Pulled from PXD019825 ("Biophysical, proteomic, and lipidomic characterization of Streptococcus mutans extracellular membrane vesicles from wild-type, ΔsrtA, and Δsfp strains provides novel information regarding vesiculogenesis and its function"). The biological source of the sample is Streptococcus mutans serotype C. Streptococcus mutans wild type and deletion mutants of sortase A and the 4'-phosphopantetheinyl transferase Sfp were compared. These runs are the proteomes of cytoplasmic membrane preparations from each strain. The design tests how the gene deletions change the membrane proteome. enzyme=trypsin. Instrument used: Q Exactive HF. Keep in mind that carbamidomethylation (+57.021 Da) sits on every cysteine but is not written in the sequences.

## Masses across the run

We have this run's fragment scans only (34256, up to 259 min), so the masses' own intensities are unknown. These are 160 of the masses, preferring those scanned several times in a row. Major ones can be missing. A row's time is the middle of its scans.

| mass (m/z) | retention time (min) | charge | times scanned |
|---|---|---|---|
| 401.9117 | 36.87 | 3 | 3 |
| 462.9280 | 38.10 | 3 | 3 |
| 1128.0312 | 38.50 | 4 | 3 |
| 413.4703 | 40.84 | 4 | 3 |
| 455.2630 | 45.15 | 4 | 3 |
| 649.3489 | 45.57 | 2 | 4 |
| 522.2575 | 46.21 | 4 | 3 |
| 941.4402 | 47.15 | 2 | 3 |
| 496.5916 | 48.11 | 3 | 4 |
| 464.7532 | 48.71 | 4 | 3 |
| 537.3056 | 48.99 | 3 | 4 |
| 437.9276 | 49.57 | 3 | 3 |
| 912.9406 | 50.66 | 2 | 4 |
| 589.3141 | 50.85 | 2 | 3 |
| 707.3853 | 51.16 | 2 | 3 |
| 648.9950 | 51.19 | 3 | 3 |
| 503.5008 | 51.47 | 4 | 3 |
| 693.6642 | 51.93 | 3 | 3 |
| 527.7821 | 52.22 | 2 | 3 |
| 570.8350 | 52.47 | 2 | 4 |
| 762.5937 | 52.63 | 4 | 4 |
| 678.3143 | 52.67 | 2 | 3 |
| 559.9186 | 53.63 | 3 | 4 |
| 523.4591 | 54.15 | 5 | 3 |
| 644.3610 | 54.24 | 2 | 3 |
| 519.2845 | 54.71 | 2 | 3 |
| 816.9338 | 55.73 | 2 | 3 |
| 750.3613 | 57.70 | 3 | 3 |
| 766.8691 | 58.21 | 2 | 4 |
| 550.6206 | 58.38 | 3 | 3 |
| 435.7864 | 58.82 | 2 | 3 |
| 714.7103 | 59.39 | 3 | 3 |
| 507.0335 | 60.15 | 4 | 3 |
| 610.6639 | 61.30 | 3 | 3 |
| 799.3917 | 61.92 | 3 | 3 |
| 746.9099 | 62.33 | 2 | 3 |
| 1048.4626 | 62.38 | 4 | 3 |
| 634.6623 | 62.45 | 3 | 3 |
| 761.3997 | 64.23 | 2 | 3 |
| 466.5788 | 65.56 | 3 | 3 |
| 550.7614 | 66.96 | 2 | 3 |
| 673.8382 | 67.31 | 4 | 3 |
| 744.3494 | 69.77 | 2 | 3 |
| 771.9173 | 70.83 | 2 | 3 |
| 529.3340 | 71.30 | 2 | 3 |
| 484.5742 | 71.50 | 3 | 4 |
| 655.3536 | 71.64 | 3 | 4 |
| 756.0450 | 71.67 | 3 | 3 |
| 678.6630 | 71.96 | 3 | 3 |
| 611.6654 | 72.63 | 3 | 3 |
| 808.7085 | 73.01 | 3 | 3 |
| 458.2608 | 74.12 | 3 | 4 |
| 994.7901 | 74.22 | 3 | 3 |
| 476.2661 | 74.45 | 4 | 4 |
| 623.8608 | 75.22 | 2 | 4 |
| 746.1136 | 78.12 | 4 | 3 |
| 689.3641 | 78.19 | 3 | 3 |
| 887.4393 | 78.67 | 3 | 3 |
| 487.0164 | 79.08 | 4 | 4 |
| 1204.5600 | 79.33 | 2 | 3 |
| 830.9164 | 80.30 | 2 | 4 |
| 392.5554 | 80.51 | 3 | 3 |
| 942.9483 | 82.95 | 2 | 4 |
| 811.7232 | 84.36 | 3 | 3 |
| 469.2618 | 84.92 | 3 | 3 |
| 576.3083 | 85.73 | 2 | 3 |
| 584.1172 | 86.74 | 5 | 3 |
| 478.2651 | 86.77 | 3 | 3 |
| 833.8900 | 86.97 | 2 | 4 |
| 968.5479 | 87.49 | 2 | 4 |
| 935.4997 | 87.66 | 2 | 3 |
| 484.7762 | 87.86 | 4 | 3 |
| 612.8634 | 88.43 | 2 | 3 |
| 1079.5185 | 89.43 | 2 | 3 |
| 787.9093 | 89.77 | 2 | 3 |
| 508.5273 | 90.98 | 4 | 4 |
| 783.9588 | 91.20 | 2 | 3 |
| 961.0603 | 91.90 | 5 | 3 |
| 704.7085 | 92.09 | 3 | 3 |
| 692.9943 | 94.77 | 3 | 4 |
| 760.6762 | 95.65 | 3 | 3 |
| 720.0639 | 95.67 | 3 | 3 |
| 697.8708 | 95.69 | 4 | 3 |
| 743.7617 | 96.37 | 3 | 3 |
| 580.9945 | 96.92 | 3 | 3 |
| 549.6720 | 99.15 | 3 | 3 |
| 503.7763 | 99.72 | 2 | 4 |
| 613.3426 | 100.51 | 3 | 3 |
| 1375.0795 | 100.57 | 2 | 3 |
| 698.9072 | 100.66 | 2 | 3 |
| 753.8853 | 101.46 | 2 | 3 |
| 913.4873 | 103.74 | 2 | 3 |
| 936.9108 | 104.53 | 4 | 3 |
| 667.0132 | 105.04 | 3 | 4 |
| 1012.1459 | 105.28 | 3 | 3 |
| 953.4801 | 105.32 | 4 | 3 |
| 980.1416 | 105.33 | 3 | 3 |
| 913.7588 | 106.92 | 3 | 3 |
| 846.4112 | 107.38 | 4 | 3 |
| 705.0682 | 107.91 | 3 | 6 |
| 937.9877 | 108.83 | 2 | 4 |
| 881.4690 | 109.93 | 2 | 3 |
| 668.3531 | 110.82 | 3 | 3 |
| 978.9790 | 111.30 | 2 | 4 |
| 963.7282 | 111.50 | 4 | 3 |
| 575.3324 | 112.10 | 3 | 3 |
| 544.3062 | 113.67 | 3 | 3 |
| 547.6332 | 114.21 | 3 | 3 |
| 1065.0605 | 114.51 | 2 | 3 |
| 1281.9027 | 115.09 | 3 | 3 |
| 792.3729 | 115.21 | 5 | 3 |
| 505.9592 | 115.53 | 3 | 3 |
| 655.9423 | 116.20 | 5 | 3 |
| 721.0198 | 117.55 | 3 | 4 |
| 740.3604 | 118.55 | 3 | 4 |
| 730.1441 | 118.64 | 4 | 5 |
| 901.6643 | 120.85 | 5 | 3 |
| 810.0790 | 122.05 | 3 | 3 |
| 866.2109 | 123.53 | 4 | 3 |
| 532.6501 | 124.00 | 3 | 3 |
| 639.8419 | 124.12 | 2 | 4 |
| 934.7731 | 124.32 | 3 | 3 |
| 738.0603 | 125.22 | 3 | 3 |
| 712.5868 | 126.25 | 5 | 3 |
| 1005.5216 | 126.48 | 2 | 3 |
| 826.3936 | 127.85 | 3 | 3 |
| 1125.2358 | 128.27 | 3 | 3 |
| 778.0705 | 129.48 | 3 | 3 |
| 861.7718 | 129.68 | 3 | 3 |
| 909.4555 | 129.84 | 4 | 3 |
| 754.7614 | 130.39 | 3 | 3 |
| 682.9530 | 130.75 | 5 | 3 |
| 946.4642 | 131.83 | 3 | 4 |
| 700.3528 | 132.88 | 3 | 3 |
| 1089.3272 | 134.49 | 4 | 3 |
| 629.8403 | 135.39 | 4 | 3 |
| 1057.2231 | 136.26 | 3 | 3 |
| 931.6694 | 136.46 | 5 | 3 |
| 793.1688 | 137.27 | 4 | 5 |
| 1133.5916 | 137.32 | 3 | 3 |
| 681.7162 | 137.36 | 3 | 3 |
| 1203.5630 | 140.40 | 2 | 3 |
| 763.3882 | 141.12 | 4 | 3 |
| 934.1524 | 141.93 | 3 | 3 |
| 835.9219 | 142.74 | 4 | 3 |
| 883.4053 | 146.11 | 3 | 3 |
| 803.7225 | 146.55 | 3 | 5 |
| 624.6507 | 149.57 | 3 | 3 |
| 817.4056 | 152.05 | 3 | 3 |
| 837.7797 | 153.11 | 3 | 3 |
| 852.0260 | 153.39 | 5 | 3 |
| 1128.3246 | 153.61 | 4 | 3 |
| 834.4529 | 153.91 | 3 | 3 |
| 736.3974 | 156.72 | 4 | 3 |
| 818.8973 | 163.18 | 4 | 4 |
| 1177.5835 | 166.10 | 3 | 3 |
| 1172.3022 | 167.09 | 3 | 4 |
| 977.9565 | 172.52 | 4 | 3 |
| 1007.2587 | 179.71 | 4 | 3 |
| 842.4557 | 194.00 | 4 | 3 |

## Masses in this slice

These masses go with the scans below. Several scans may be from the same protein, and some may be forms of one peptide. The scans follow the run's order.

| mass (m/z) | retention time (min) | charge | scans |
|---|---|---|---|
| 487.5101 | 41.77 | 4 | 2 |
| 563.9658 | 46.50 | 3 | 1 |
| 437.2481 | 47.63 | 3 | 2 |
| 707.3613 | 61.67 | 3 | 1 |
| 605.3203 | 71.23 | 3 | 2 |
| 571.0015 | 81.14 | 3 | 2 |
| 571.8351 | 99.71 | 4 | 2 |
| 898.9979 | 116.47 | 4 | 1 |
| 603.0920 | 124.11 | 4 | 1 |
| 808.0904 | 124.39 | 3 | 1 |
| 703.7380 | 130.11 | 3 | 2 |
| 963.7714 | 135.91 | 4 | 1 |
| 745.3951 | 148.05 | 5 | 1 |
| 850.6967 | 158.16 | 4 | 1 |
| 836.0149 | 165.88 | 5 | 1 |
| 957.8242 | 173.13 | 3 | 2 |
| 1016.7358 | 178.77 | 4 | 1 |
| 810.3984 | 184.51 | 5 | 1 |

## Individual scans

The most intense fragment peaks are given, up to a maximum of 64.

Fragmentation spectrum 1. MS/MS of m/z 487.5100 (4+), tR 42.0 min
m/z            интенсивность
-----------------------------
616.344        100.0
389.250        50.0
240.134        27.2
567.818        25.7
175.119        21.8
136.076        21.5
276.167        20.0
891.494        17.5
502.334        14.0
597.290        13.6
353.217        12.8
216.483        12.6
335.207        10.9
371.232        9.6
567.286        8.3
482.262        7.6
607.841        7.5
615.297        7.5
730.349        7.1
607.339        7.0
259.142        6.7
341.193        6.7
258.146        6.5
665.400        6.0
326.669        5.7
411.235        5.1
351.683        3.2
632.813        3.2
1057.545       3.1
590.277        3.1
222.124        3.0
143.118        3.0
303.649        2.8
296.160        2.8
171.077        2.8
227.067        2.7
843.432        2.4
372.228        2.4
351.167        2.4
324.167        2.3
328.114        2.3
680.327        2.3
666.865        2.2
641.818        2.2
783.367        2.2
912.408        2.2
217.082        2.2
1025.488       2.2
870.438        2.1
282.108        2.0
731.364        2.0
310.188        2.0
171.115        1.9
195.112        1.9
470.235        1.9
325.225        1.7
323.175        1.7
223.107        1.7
Annotation: 175.119: y1+ | 276.167: y2+ | 389.250: y3+ | 502.334: y4+ | 665.400: y5+ | 891.494: y7+ | 567.818: y9++ | 616.344: y10++ | 411.235: y10+++ | 666.865: y11++ | 258.146: b2+ | 371.232: b3+ | 615.297: b5+ | 641.818: b11++ | 259.142: y2-NH3+ | 372.228: y3-NH3+ | 607.339: y10-H2O++ | 240.134: b2-H2O+ | 353.217: b3-H2O+ | 482.262: b4-H2O+ | 597.290: b5-H2O+ | 632.813: b11-H2O++ | 217.082: DT internal | 341.193: PSR internal | 470.235: SRPE internal | 567.286: PSRPE internal | 730.349: PSRPEY internal | 136.076: imm Y | 607.841: y10-H2O++ isotope
ID: EKIEDTPSRPEYILTR
Chance of being right: 99%
Protein: Transcriptional regulatory protein WalR (covR, Q93MY4)

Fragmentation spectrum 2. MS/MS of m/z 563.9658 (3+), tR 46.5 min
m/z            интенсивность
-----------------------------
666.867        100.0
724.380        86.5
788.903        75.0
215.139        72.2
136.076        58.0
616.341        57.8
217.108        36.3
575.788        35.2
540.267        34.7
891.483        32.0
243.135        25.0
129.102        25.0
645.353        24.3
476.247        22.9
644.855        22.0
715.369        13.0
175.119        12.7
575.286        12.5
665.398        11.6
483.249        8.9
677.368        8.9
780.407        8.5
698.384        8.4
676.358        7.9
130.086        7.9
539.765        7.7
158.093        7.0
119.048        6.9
Against scan 1, the neutral mass is about 257.14 Da lighter. Shared peaks include scan 1's y1+, y5+, y7+, y10++ and y11++.
Annotation: 175.119: y1+ | 665.398: y5+ | 891.483: y7+ | 616.341: y10++ | 666.867: y11++ | 724.380: y12++ | 788.903: y13++ | 243.135: b2+ | 158.093: y1-NH3+ | 715.369: y12-H2O++ | 215.139: a2+ | 136.076: imm Y
ID: IEDTPSRPEYILTR
Chance of being right: 99%
Protein: Transcriptional regulatory protein WalR (covR, Q93MY4)

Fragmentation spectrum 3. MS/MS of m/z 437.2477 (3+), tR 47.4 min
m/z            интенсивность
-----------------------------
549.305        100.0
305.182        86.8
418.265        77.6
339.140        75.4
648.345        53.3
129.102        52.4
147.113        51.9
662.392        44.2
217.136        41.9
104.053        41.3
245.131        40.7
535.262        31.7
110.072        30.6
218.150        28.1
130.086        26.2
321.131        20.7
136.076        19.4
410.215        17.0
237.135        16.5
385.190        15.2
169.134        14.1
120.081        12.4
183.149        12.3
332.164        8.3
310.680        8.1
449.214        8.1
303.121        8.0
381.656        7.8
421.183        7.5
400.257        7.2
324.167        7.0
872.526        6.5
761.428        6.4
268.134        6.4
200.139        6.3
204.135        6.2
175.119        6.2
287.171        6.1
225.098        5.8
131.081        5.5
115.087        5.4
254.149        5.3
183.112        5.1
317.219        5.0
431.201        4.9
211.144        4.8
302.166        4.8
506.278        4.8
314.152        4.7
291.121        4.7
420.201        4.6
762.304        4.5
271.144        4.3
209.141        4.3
Annotation: 147.113: y1+ | 218.150: y2+ | 305.182: y3+ | 418.265: y4+ | 549.305: y5+ | 662.392: y6+ | 872.526: y8+ | 339.140: b3+ | 535.262: b5+ | 268.134: b5++ | 648.345: b6+ | 761.428: b7+ | 129.102: y1-H2O+ | 130.086: y1-NH3+ | 200.139: y2-H2O+ | 287.171: y3-H2O+ | 400.257: y4-H2O+ | 321.131: b3-H2O+ | 420.201: b4-H2O+ | 421.183: b4-NH3+ | 183.149: PI-CO internal | 209.141: HV-CO internal | 211.144: PI internal | 217.136: IM-CO internal | 225.098: SH internal | 237.135: HV internal | 245.131: IM internal | 314.152: MLS-H2O internal | 324.167: SHV internal | 332.164: MLS internal | 104.053: imm M | 110.072: imm H
ID: NSHVPIIMLSAK
Chance of being right: 99%
Protein: Transcriptional regulatory protein WalR (covR, Q93MY4)

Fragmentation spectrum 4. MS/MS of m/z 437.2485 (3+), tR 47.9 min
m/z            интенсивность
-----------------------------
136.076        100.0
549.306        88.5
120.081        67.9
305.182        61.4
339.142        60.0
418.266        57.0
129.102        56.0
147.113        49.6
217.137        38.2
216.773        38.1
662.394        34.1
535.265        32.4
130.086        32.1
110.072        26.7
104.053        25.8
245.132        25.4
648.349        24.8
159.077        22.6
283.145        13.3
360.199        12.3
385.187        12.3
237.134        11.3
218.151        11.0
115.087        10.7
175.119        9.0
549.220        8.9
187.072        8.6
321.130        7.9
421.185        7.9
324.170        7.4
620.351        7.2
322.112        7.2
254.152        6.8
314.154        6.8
The same precursor as scan 3. Shared peaks include that scan's b5+, b6+, y1+, y2+, y3+, y4+, y5+ and y6+.
Annotation: 147.113: y1+ | 218.151: y2+ | 305.182: y3+ | 418.266: y4+ | 549.306: y5+ | 662.394: y6+ | 339.142: b3+ | 535.265: b5+ | 648.349: b6+ | 129.102: y1-H2O+ | 130.086: y1-NH3+ | 321.130: b3-H2O+ | 322.112: b3-NH3+ | 421.185: b4-NH3+ | 620.351: a6+ | 159.077: SA internal | 217.137: IM-CO internal | 237.134: HV internal | 245.132: IM internal | 324.170: SHV internal | 104.053: imm M | 110.072: imm H
ID: NSHVPIIMLSAK
Chance of being right: 99%
Protein: Transcriptional regulatory protein WalR (covR, Q93MY4)

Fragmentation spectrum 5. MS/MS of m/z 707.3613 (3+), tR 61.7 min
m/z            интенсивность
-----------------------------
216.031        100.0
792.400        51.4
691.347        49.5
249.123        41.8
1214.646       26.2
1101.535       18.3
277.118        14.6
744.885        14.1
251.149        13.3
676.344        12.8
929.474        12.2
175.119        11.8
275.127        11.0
Annotation: 175.119: y1+ | 691.347: y6+ | 792.400: y7+ | 929.474: y8+ | 1101.535: y10+ | 1214.646: y11+ | 676.344: y12++ | 744.885: y13++ | 277.118: b2+ | 249.123: a2+ | 251.149: LH internal | 275.127: HH internal
ID: EFELLHHLATHTGQVMTR
Chance of being right: 99%
Protein: Transcriptional regulatory protein WalR (covR, Q93MY4)

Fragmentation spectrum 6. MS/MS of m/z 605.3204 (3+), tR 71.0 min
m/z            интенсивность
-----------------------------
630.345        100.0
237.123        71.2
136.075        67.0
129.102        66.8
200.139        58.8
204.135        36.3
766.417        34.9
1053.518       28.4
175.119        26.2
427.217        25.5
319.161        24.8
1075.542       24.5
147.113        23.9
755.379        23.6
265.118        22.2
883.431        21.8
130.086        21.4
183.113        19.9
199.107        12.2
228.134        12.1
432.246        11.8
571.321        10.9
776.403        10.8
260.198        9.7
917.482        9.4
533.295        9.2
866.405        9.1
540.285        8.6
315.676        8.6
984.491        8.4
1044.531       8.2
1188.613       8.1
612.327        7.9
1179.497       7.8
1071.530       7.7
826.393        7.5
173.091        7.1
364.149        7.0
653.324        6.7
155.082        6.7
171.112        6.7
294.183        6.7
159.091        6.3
Annotation: 147.113: y1+ | 204.135: y2+ | 319.161: y3+ | 432.246: y4+ | 533.295: y5+ | 630.345: y6+ | 315.676: y6++ | 917.482: y9+ | 228.134: b2+ | 766.417: b7+ | 984.491: b9+ | 1071.530: b10+ | 129.102: y1-H2O+ | 130.086: y1-NH3+ | 612.327: y6-H2O+ | 1053.518: b10-H2O+ | 200.139: a2+ | 155.082: PG internal | 171.112: GL internal | 199.107: PT internal | 427.217: PTID internal
ID: NIDRPGLMSSLPTIDGK
Chance of being right: 99%
Protein: Phosphate acyltransferase (plsX, Q8DWL9)

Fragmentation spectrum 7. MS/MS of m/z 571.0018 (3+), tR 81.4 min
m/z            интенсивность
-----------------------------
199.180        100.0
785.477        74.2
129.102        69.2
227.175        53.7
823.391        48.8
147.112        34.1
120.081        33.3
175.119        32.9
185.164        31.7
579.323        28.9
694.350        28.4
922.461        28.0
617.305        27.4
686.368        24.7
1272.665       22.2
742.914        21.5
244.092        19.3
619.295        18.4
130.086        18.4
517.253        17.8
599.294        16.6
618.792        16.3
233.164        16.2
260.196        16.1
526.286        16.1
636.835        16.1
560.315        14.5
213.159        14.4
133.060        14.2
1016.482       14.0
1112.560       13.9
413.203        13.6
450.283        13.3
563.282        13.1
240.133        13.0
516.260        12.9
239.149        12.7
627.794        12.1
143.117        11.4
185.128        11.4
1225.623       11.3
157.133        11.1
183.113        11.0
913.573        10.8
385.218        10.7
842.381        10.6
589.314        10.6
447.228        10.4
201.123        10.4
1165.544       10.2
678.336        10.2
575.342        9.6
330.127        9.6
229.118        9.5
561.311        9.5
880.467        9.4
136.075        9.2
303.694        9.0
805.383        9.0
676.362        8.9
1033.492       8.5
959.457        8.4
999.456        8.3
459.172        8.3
Annotation: 147.112: y1+ | 260.196: y2+ | 575.342: y5+ | 785.477: y7+ | 913.573: y8+ | 579.323: y10++ | 1272.665: y11+ | 636.835: y11++ | 686.368: y12++ | 742.914: y13++ | 227.175: b2+ | 129.102: y1-H2O+ | 130.086: y1-NH3+ | 560.315: b10-NH3++ | 199.180: a2+ | 330.127: VDD internal | 413.203: PISD internal | 459.172: VDDE internal | 526.286: PISDI internal
ID: ILIVDDEKPISDIIK
Chance of being right: 99%
Protein: Transcriptional regulatory protein WalR (covR, Q93MY4)
Probable second peptide in the scan: VREMTLNDGHTFVALDQVEDEFKR, 5+, precursor 570.68. Ions: 175.119: y1+ | 385.218: b3+ | 450.283: y3+ | 516.260: b4+ | 617.305: b5+ | 694.350: y5+ | 823.391: y6+ | 922.461: y7+ | 959.457: b8+ | 1016.482: b9+ | 1165.544: y9+

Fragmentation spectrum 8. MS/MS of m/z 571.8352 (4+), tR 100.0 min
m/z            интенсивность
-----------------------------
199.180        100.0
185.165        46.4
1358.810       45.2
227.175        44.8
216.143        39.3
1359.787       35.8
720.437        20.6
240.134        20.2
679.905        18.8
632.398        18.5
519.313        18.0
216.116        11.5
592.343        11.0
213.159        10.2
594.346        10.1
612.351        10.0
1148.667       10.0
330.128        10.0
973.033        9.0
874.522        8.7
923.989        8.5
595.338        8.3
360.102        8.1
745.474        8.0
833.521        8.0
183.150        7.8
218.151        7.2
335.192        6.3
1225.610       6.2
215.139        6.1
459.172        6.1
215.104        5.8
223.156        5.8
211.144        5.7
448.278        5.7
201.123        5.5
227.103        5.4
Relative to scan 7, the neutral mass is about 573.33 Da heavier. The peaks in common include scan 7's b2+. Moved by the same mass, divided by the ion's charge: that scan's y1+ to 720.437 (y6+ here), y2+ to 833.521 (y7+ here), y5+ to 1148.667 (y10+ here), y7+ to 1358.810 (y12+ here), y12++ to 973.033 (y17++ here).
Annotation: 218.151: y2+ | 592.343: y5+ | 720.437: y6+ | 833.521: y7+ | 1148.667: y10+ | 1358.810: y12+ | 679.905: y12++ | 973.033: y17++ | 227.175: b2+ | 612.351: b11++ | 201.123: y2-NH3+ | 199.180: a2+ | 183.150: PI-CO internal | 185.165: IV-CO internal | 211.144: PI internal | 213.159: IV internal | 215.104: VD internal | 330.128: VDD internal | 360.102: DDE internal | 459.172: VDDE internal
ID: ILIVDDEKPISDIIKFNLAK
Chance of being right: 90%
Protein: Transcriptional regulatory protein WalR (covR, Q93MY4)
Probable second peptide in the scan: HIITFPEEILALSTK, 3+, precursor 571.33. Ions: 335.192: y3+ | 448.278: y4+ | 519.313: y5+ | 632.398: y6+ | 874.522: y8+

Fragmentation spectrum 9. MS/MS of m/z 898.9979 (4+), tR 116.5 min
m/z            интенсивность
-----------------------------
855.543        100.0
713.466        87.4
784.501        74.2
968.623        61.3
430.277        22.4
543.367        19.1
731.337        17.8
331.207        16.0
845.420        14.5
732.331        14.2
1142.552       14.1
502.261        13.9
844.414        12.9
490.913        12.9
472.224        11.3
Annotation: 331.207: y3+ | 430.277: y4+ | 543.367: y5+ | 713.466: y7+ | 784.501: y8+ | 855.543: y9+ | 968.623: y10+
ID: QASMVLGAQAVKDGKADAVLSAGNTGALLAAGLLVVGR
Chance of being right: 60%
Protein: Phosphate acyltransferase (plsX, Q8DWL9), if the peptide is right

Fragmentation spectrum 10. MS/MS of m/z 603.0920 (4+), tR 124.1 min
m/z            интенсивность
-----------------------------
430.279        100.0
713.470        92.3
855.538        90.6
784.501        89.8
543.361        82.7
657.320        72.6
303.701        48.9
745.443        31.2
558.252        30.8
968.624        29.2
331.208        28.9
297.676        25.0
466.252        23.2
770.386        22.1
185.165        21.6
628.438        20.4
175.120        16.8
Annotation: 175.120: y1+ | 331.208: y3+ | 430.279: y4+ | 543.361: y5+ | 713.470: y7+ | 784.501: y8+ | 855.538: y9+ | 968.624: y10+ | 558.252: b6+ | 657.320: b7+
ID: DGKADAVLSAGNTGALLAAGLLVVGR
Chance of being right: 90%
Protein: Phosphate acyltransferase (plsX, Q8DWL9)

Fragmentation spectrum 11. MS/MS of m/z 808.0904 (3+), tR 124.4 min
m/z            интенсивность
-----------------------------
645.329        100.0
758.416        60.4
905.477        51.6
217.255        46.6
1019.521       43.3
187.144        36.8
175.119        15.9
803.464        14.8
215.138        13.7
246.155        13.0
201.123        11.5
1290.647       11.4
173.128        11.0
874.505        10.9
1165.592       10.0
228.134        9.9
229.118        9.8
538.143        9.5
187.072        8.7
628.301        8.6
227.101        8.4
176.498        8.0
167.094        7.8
Annotation: 175.119: y1+ | 246.155: y2+ | 645.329: y6+ | 758.416: y7+ | 905.477: y8+ | 1019.521: y9+ | 803.464: b7+ | 874.505: b8+ | 1290.647: b12+ | 628.301: y6-NH3+ | 187.072: AD internal | 187.144: TL-CO internal | 201.123: VE-CO internal | 215.138: TL internal | 228.134: LN internal | 229.118: VE internal
ID: KETFALLAADETLNFIGNVEAR
Chance of being right: 90%
Protein: Phosphate acyltransferase (plsX, Q8DWL9)

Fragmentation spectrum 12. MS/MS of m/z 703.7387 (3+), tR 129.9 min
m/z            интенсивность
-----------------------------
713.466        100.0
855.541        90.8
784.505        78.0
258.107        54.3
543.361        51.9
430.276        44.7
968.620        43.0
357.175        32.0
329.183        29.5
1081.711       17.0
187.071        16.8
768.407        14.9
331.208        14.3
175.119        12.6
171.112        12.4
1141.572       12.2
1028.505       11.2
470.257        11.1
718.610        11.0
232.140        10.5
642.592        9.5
Against scan 10, the neutral mass is about 300.14 Da lighter. Recurring here: scan 10's y1+, y3+, y4+, y5+, y7+, y8+, y9+ and y10+. Moved by the same mass: scan 10's b6+ to 258.107 (b3+ here), b7+ to 357.175 (b4+ here).
Annotation: 175.119: y1+ | 232.140: y2+ | 331.208: y3+ | 430.276: y4+ | 543.361: y5+ | 713.466: y7+ | 784.505: y8+ | 855.541: y9+ | 968.620: y10+ | 1081.711: y11+ | 187.071: b2+ | 258.107: b3+ | 357.175: b4+ | 470.257: b5+ | 1028.505: b12+ | 1141.572: b13+ | 329.183: a4+ | 171.112: AV internal
ID: ADAVLSAGNTGALLAAGLLVVGR
Chance of being right: 99%
Protein: Phosphate acyltransferase (plsX, Q8DWL9)

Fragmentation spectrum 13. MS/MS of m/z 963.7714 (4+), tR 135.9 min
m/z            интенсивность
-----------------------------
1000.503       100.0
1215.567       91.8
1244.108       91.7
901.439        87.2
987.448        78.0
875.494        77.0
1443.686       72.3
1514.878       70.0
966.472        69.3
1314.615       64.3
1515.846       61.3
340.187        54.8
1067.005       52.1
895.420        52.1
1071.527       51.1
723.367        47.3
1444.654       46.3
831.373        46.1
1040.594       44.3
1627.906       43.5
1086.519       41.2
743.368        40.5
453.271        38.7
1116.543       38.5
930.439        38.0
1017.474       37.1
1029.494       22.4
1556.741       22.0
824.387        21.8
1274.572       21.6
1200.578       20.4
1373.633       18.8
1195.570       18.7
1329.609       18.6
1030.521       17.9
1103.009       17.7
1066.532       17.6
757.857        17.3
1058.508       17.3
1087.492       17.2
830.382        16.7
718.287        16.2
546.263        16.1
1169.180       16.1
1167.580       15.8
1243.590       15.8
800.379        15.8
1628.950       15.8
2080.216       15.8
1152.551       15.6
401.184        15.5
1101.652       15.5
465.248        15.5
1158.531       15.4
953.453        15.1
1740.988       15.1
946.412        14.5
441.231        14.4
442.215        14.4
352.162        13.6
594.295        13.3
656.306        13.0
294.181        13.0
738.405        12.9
Annotation: 875.494: y8+ | 1101.652: y10+ | 1514.878: y14+ | 2080.216: y19+ | 1040.594: y19++ | 1169.180: y22++ | 743.368: b6+ | 901.439: b8+ | 1000.503: b9+ | 1071.527: b10+ | 1200.578: b11+ | 1329.609: b12+ | 1443.686: b13+ | 757.857: b14++ | 442.215: b8-H2O++ | 656.306: b12-H2O++ | 340.187: IPE internal | 453.271: IPEI internal
ID: RTENIESAVAEENASGIPEIIIGDLQILPDAFVAKK picked at isotope +1
Chance of being right: 80%
Could also be: RTENIESAVAEEN(deam)ASGIPEIIIGDLQILPDAFVAKK - 5%
Either deamidation, or the instrument picked a heavier isotope.
Protein: Transcriptional regulatory protein WalR (covR, Q93MY4)

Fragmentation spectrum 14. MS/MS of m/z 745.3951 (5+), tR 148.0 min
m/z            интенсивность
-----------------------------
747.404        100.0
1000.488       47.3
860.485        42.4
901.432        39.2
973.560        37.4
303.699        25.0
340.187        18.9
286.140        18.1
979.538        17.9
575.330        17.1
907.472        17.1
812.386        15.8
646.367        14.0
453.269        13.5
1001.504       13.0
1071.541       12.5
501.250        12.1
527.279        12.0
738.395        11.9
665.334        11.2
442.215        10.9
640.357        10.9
Annotation: 747.404: y7+ | 860.485: y8+ | 973.560: y9+ | 501.250: b4+ | 901.432: b8+ | 1000.488: b9+ | 1071.541: b10+ | 812.386: b7-H2O+ | 442.215: b8-H2O++ | 527.279: b10-H2O++ | 286.140: IGD internal | 340.187: IPE internal | 453.269: IPEI internal
ID: RTENIESAVAEENASGIPEIIIGDLQILPDAFVAK
Chance of being right: 60%
Protein: Transcriptional regulatory protein WalR (covR, Q93MY4), if the peptide is right

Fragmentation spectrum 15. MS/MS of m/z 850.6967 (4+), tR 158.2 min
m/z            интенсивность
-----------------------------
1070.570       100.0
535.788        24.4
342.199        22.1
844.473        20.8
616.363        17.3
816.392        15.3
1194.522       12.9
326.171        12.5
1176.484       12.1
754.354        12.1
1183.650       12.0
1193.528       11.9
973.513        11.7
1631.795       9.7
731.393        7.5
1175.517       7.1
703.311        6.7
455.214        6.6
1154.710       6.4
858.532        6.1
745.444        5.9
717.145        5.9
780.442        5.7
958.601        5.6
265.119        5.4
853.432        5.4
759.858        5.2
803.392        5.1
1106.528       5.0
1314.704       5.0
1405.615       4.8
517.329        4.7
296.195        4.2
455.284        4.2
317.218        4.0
Annotation: 317.218: y3+ | 616.363: y6+ | 731.393: y7+ | 844.473: y8+ | 973.513: y9+ | 1070.570: y10+ | 535.788: y10++ | 1183.650: y11+ | 1314.704: y12+ | 1193.528: b10+ | 1405.615: b12+ | 703.311: b12++ | 759.858: b13++ | 1631.795: b14+ | 816.392: b14++ | 803.392: b7-H2O+ | 1175.517: b10-H2O+ | 1176.484: b10-NH3+ | 326.171: PDL internal | 342.199: DLI internal | 455.214: PELD internal | 455.284: DLII internal | 1194.522: b10+ isotope
ID: EALSKYEEENPDLIILDLMLPELDGLEVAK
Chance of being right: 90%
Protein: Transcriptional regulatory protein WalR (covR, Q93MY4)

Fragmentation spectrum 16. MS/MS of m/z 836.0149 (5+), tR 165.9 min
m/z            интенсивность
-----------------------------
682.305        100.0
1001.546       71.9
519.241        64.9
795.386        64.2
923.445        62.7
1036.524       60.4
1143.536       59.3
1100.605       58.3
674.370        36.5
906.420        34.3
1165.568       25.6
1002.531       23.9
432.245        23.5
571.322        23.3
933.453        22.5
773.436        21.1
Annotation: 519.241: y5+ | 682.305: y6+ | 795.386: y7+ | 923.445: y8+ | 1036.524: y9+ | 1165.568: y10+ | 1143.536: b12+ | 906.420: y8-NH3+
ID: KIAVDAMGGDNAPQAIVEGVNQALADFSDIEIQLYGDEAK
Chance of being right: 60%
Protein: Phosphate acyltransferase (plsX, Q8DWL9), if the peptide is right

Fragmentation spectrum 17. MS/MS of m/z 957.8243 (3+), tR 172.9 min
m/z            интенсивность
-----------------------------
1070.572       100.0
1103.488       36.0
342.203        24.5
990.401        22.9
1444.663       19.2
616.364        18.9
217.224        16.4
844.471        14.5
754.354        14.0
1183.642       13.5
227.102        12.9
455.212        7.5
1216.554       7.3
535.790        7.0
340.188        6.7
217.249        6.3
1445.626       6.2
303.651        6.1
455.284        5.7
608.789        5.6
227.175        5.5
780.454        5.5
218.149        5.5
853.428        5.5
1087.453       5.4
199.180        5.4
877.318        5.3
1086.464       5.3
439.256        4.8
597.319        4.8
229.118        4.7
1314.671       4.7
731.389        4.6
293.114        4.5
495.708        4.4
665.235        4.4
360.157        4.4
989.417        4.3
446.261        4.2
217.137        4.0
Compared with scan 15, this peptide measures about 528.31 Da lighter. Shared peaks include that scan's y6+, y7+, y8+, y10+, y10++ and y11+. Shifted by that mass: scan 15's b10+ to 665.235 (b5+ here), b12+ to 877.318 (b7+ here), b14+ to 1103.488 (b9+ here).
Annotation: 218.149: y2+ | 446.261: y4+ | 616.364: y6+ | 731.389: y7+ | 844.471: y8+ | 1070.572: y10+ | 535.790: y10++ | 1183.642: y11+ | 293.114: b2+ | 665.235: b5+ | 877.318: b7+ | 990.401: b8+ | 1103.488: b9+ | 1216.554: b10+ | 1444.663: b12+ | 1086.464: b9-NH3+ | 199.180: LI-CO internal | 227.102: PE internal | 227.175: LI internal | 229.118: DL internal | 340.188: LPE internal | 342.203: DLI internal | 360.157: DLM internal | 439.256: PDLI internal | 455.212: PELD internal | 455.284: DLII internal
ID: YEEENPDLIILDLMLPELDGLEVAK
Chance of being right: 99%
Protein: Transcriptional regulatory protein WalR (covR, Q93MY4)

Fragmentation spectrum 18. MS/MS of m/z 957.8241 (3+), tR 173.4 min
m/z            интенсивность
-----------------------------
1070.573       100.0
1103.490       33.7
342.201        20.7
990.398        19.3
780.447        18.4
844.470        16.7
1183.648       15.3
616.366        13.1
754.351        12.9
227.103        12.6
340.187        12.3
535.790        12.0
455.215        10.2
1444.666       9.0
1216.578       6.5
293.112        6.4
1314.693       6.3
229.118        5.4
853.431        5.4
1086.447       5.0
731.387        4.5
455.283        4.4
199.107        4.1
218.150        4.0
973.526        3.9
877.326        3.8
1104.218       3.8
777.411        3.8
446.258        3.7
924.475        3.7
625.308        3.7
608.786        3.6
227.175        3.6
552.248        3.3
The same precursor as scan 17. The peaks in common include scan 17's y2+, y4+, y6+, y7+, y8+, y10+, y10++ and y11+.
Annotation: 218.150: y2+ | 446.258: y4+ | 616.366: y6+ | 731.387: y7+ | 844.470: y8+ | 973.526: y9+ | 1070.573: y10+ | 535.790: y10++ | 1183.648: y11+ | 1314.693: y12+ | 293.112: b2+ | 877.326: b7+ | 990.398: b8+ | 1103.490: b9+ | 1216.578: b10+ | 1444.666: b12+ | 1086.447: b9-NH3+ | 199.107: PE-CO internal | 227.103: PE internal | 227.175: LI internal | 229.118: DL internal | 340.187: LPE internal | 342.201: DLI internal | 455.215: PELD internal | 455.283: DLII internal
ID: YEEENPDLIILDLMLPELDGLEVAK
Chance of being right: 99%
Protein: Transcriptional regulatory protein WalR (covR, Q93MY4)

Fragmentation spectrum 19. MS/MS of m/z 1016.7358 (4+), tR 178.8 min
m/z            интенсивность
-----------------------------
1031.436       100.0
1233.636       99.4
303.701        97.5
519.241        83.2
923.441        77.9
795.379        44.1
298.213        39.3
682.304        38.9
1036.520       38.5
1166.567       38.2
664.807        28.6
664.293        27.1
Annotation: 519.241: y5+ | 682.304: y6+ | 795.379: y7+ | 923.441: y8+ | 1036.520: y9+ | 1031.436: b11+ | 664.293: y6-H2O+
ID: IAVDAM(ox)GGDNAPQAIVEGVNQALADFSDIEIQLYGDEAK
Chance of being right: 60%
Protein: Phosphate acyltransferase (plsX, Q8DWL9), if the peptide is right

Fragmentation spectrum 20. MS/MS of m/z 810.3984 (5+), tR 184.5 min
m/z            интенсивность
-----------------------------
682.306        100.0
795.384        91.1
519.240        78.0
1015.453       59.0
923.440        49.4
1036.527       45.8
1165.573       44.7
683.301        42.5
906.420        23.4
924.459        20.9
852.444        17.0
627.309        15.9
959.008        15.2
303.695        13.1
Annotation: 519.240: y5+ | 682.306: y6+ | 795.384: y7+ | 923.440: y8+ | 1036.527: y9+ | 1165.573: y10+ | 1015.453: b11+ | 906.420: y8-NH3+
ID: IAVDAMGGDNAPQAIVEGVNQALADFSDIEIQLYGDEAK
Chance of being right: 60%
Protein: Phosphate acyltransferase (plsX, Q8DWL9), if the peptide is right

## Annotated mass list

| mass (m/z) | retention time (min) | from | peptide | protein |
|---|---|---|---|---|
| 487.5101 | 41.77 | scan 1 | EKIEDTPSRPEYILTR | covR |
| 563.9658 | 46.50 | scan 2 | IEDTPSRPEYILTR | covR |
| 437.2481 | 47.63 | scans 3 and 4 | NSHVPIIMLSAK | covR |
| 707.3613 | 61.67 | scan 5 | EFELLHHLATHTGQVMTR | covR |
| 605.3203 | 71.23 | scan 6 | NIDRPGLMSSLPTIDGK | plsX |
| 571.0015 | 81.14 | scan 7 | ILIVDDEKPISDIIK | covR |
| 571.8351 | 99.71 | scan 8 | ILIVDDEKPISDIIKFNLAK | covR |
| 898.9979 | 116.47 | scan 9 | QASMVLGAQAVKDGKADAVLSAGNTGALLAAGLLVVGR (uncertain) | plsX, if the peptide is right |
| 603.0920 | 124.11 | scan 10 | DGKADAVLSAGNTGALLAAGLLVVGR | plsX |
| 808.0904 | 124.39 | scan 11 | KETFALLAADETLNFIGNVEAR | plsX |
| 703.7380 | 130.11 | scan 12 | ADAVLSAGNTGALLAAGLLVVGR | plsX |
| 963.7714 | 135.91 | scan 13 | RTENIESAVAEENASGIPEIIIGDLQILPDAFVAKK picked at isotope +1 (uncertain) | covR |
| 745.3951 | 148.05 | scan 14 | RTENIESAVAEENASGIPEIIIGDLQILPDAFVAK (uncertain) | covR, if the peptide is right |
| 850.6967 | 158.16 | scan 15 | EALSKYEEENPDLIILDLMLPELDGLEVAK | covR |
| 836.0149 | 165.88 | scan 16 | KIAVDAMGGDNAPQAIVEGVNQALADFSDIEIQLYGDEAK (uncertain) | plsX, if the peptide is right |
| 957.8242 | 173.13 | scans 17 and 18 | YEEENPDLIILDLMLPELDGLEVAK | covR |
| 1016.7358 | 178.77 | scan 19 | IAVDAM(ox)GGDNAPQAIVEGVNQALADFSDIEIQLYGDEAK (uncertain) | plsX, if the peptide is right |
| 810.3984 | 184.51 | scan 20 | IAVDAMGGDNAPQAIVEGVNQALADFSDIEIQLYGDEAK (uncertain) | plsX, if the peptide is right |

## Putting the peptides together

- Scans 1, 2, 3, 4, 5, 7, 8, 13, 15, 17 and 18: 9 peptides of Transcriptional regulatory protein WalR (covR, Q93MY4). These scans cover residues 4-23, 36-65, 70-81, 118-153, 164-181 and 209-224 of its 235 residues. Scan 14 may belong here too.
- Scans 6, 10, 11 and 12: 4 peptides of Phosphate acyltransferase (plsX, Q8DWL9). These scans cover residues 89-114, 117-133 and 190-211 of its 332 residues. Scans 9, 16, 19 and 20 may belong here too.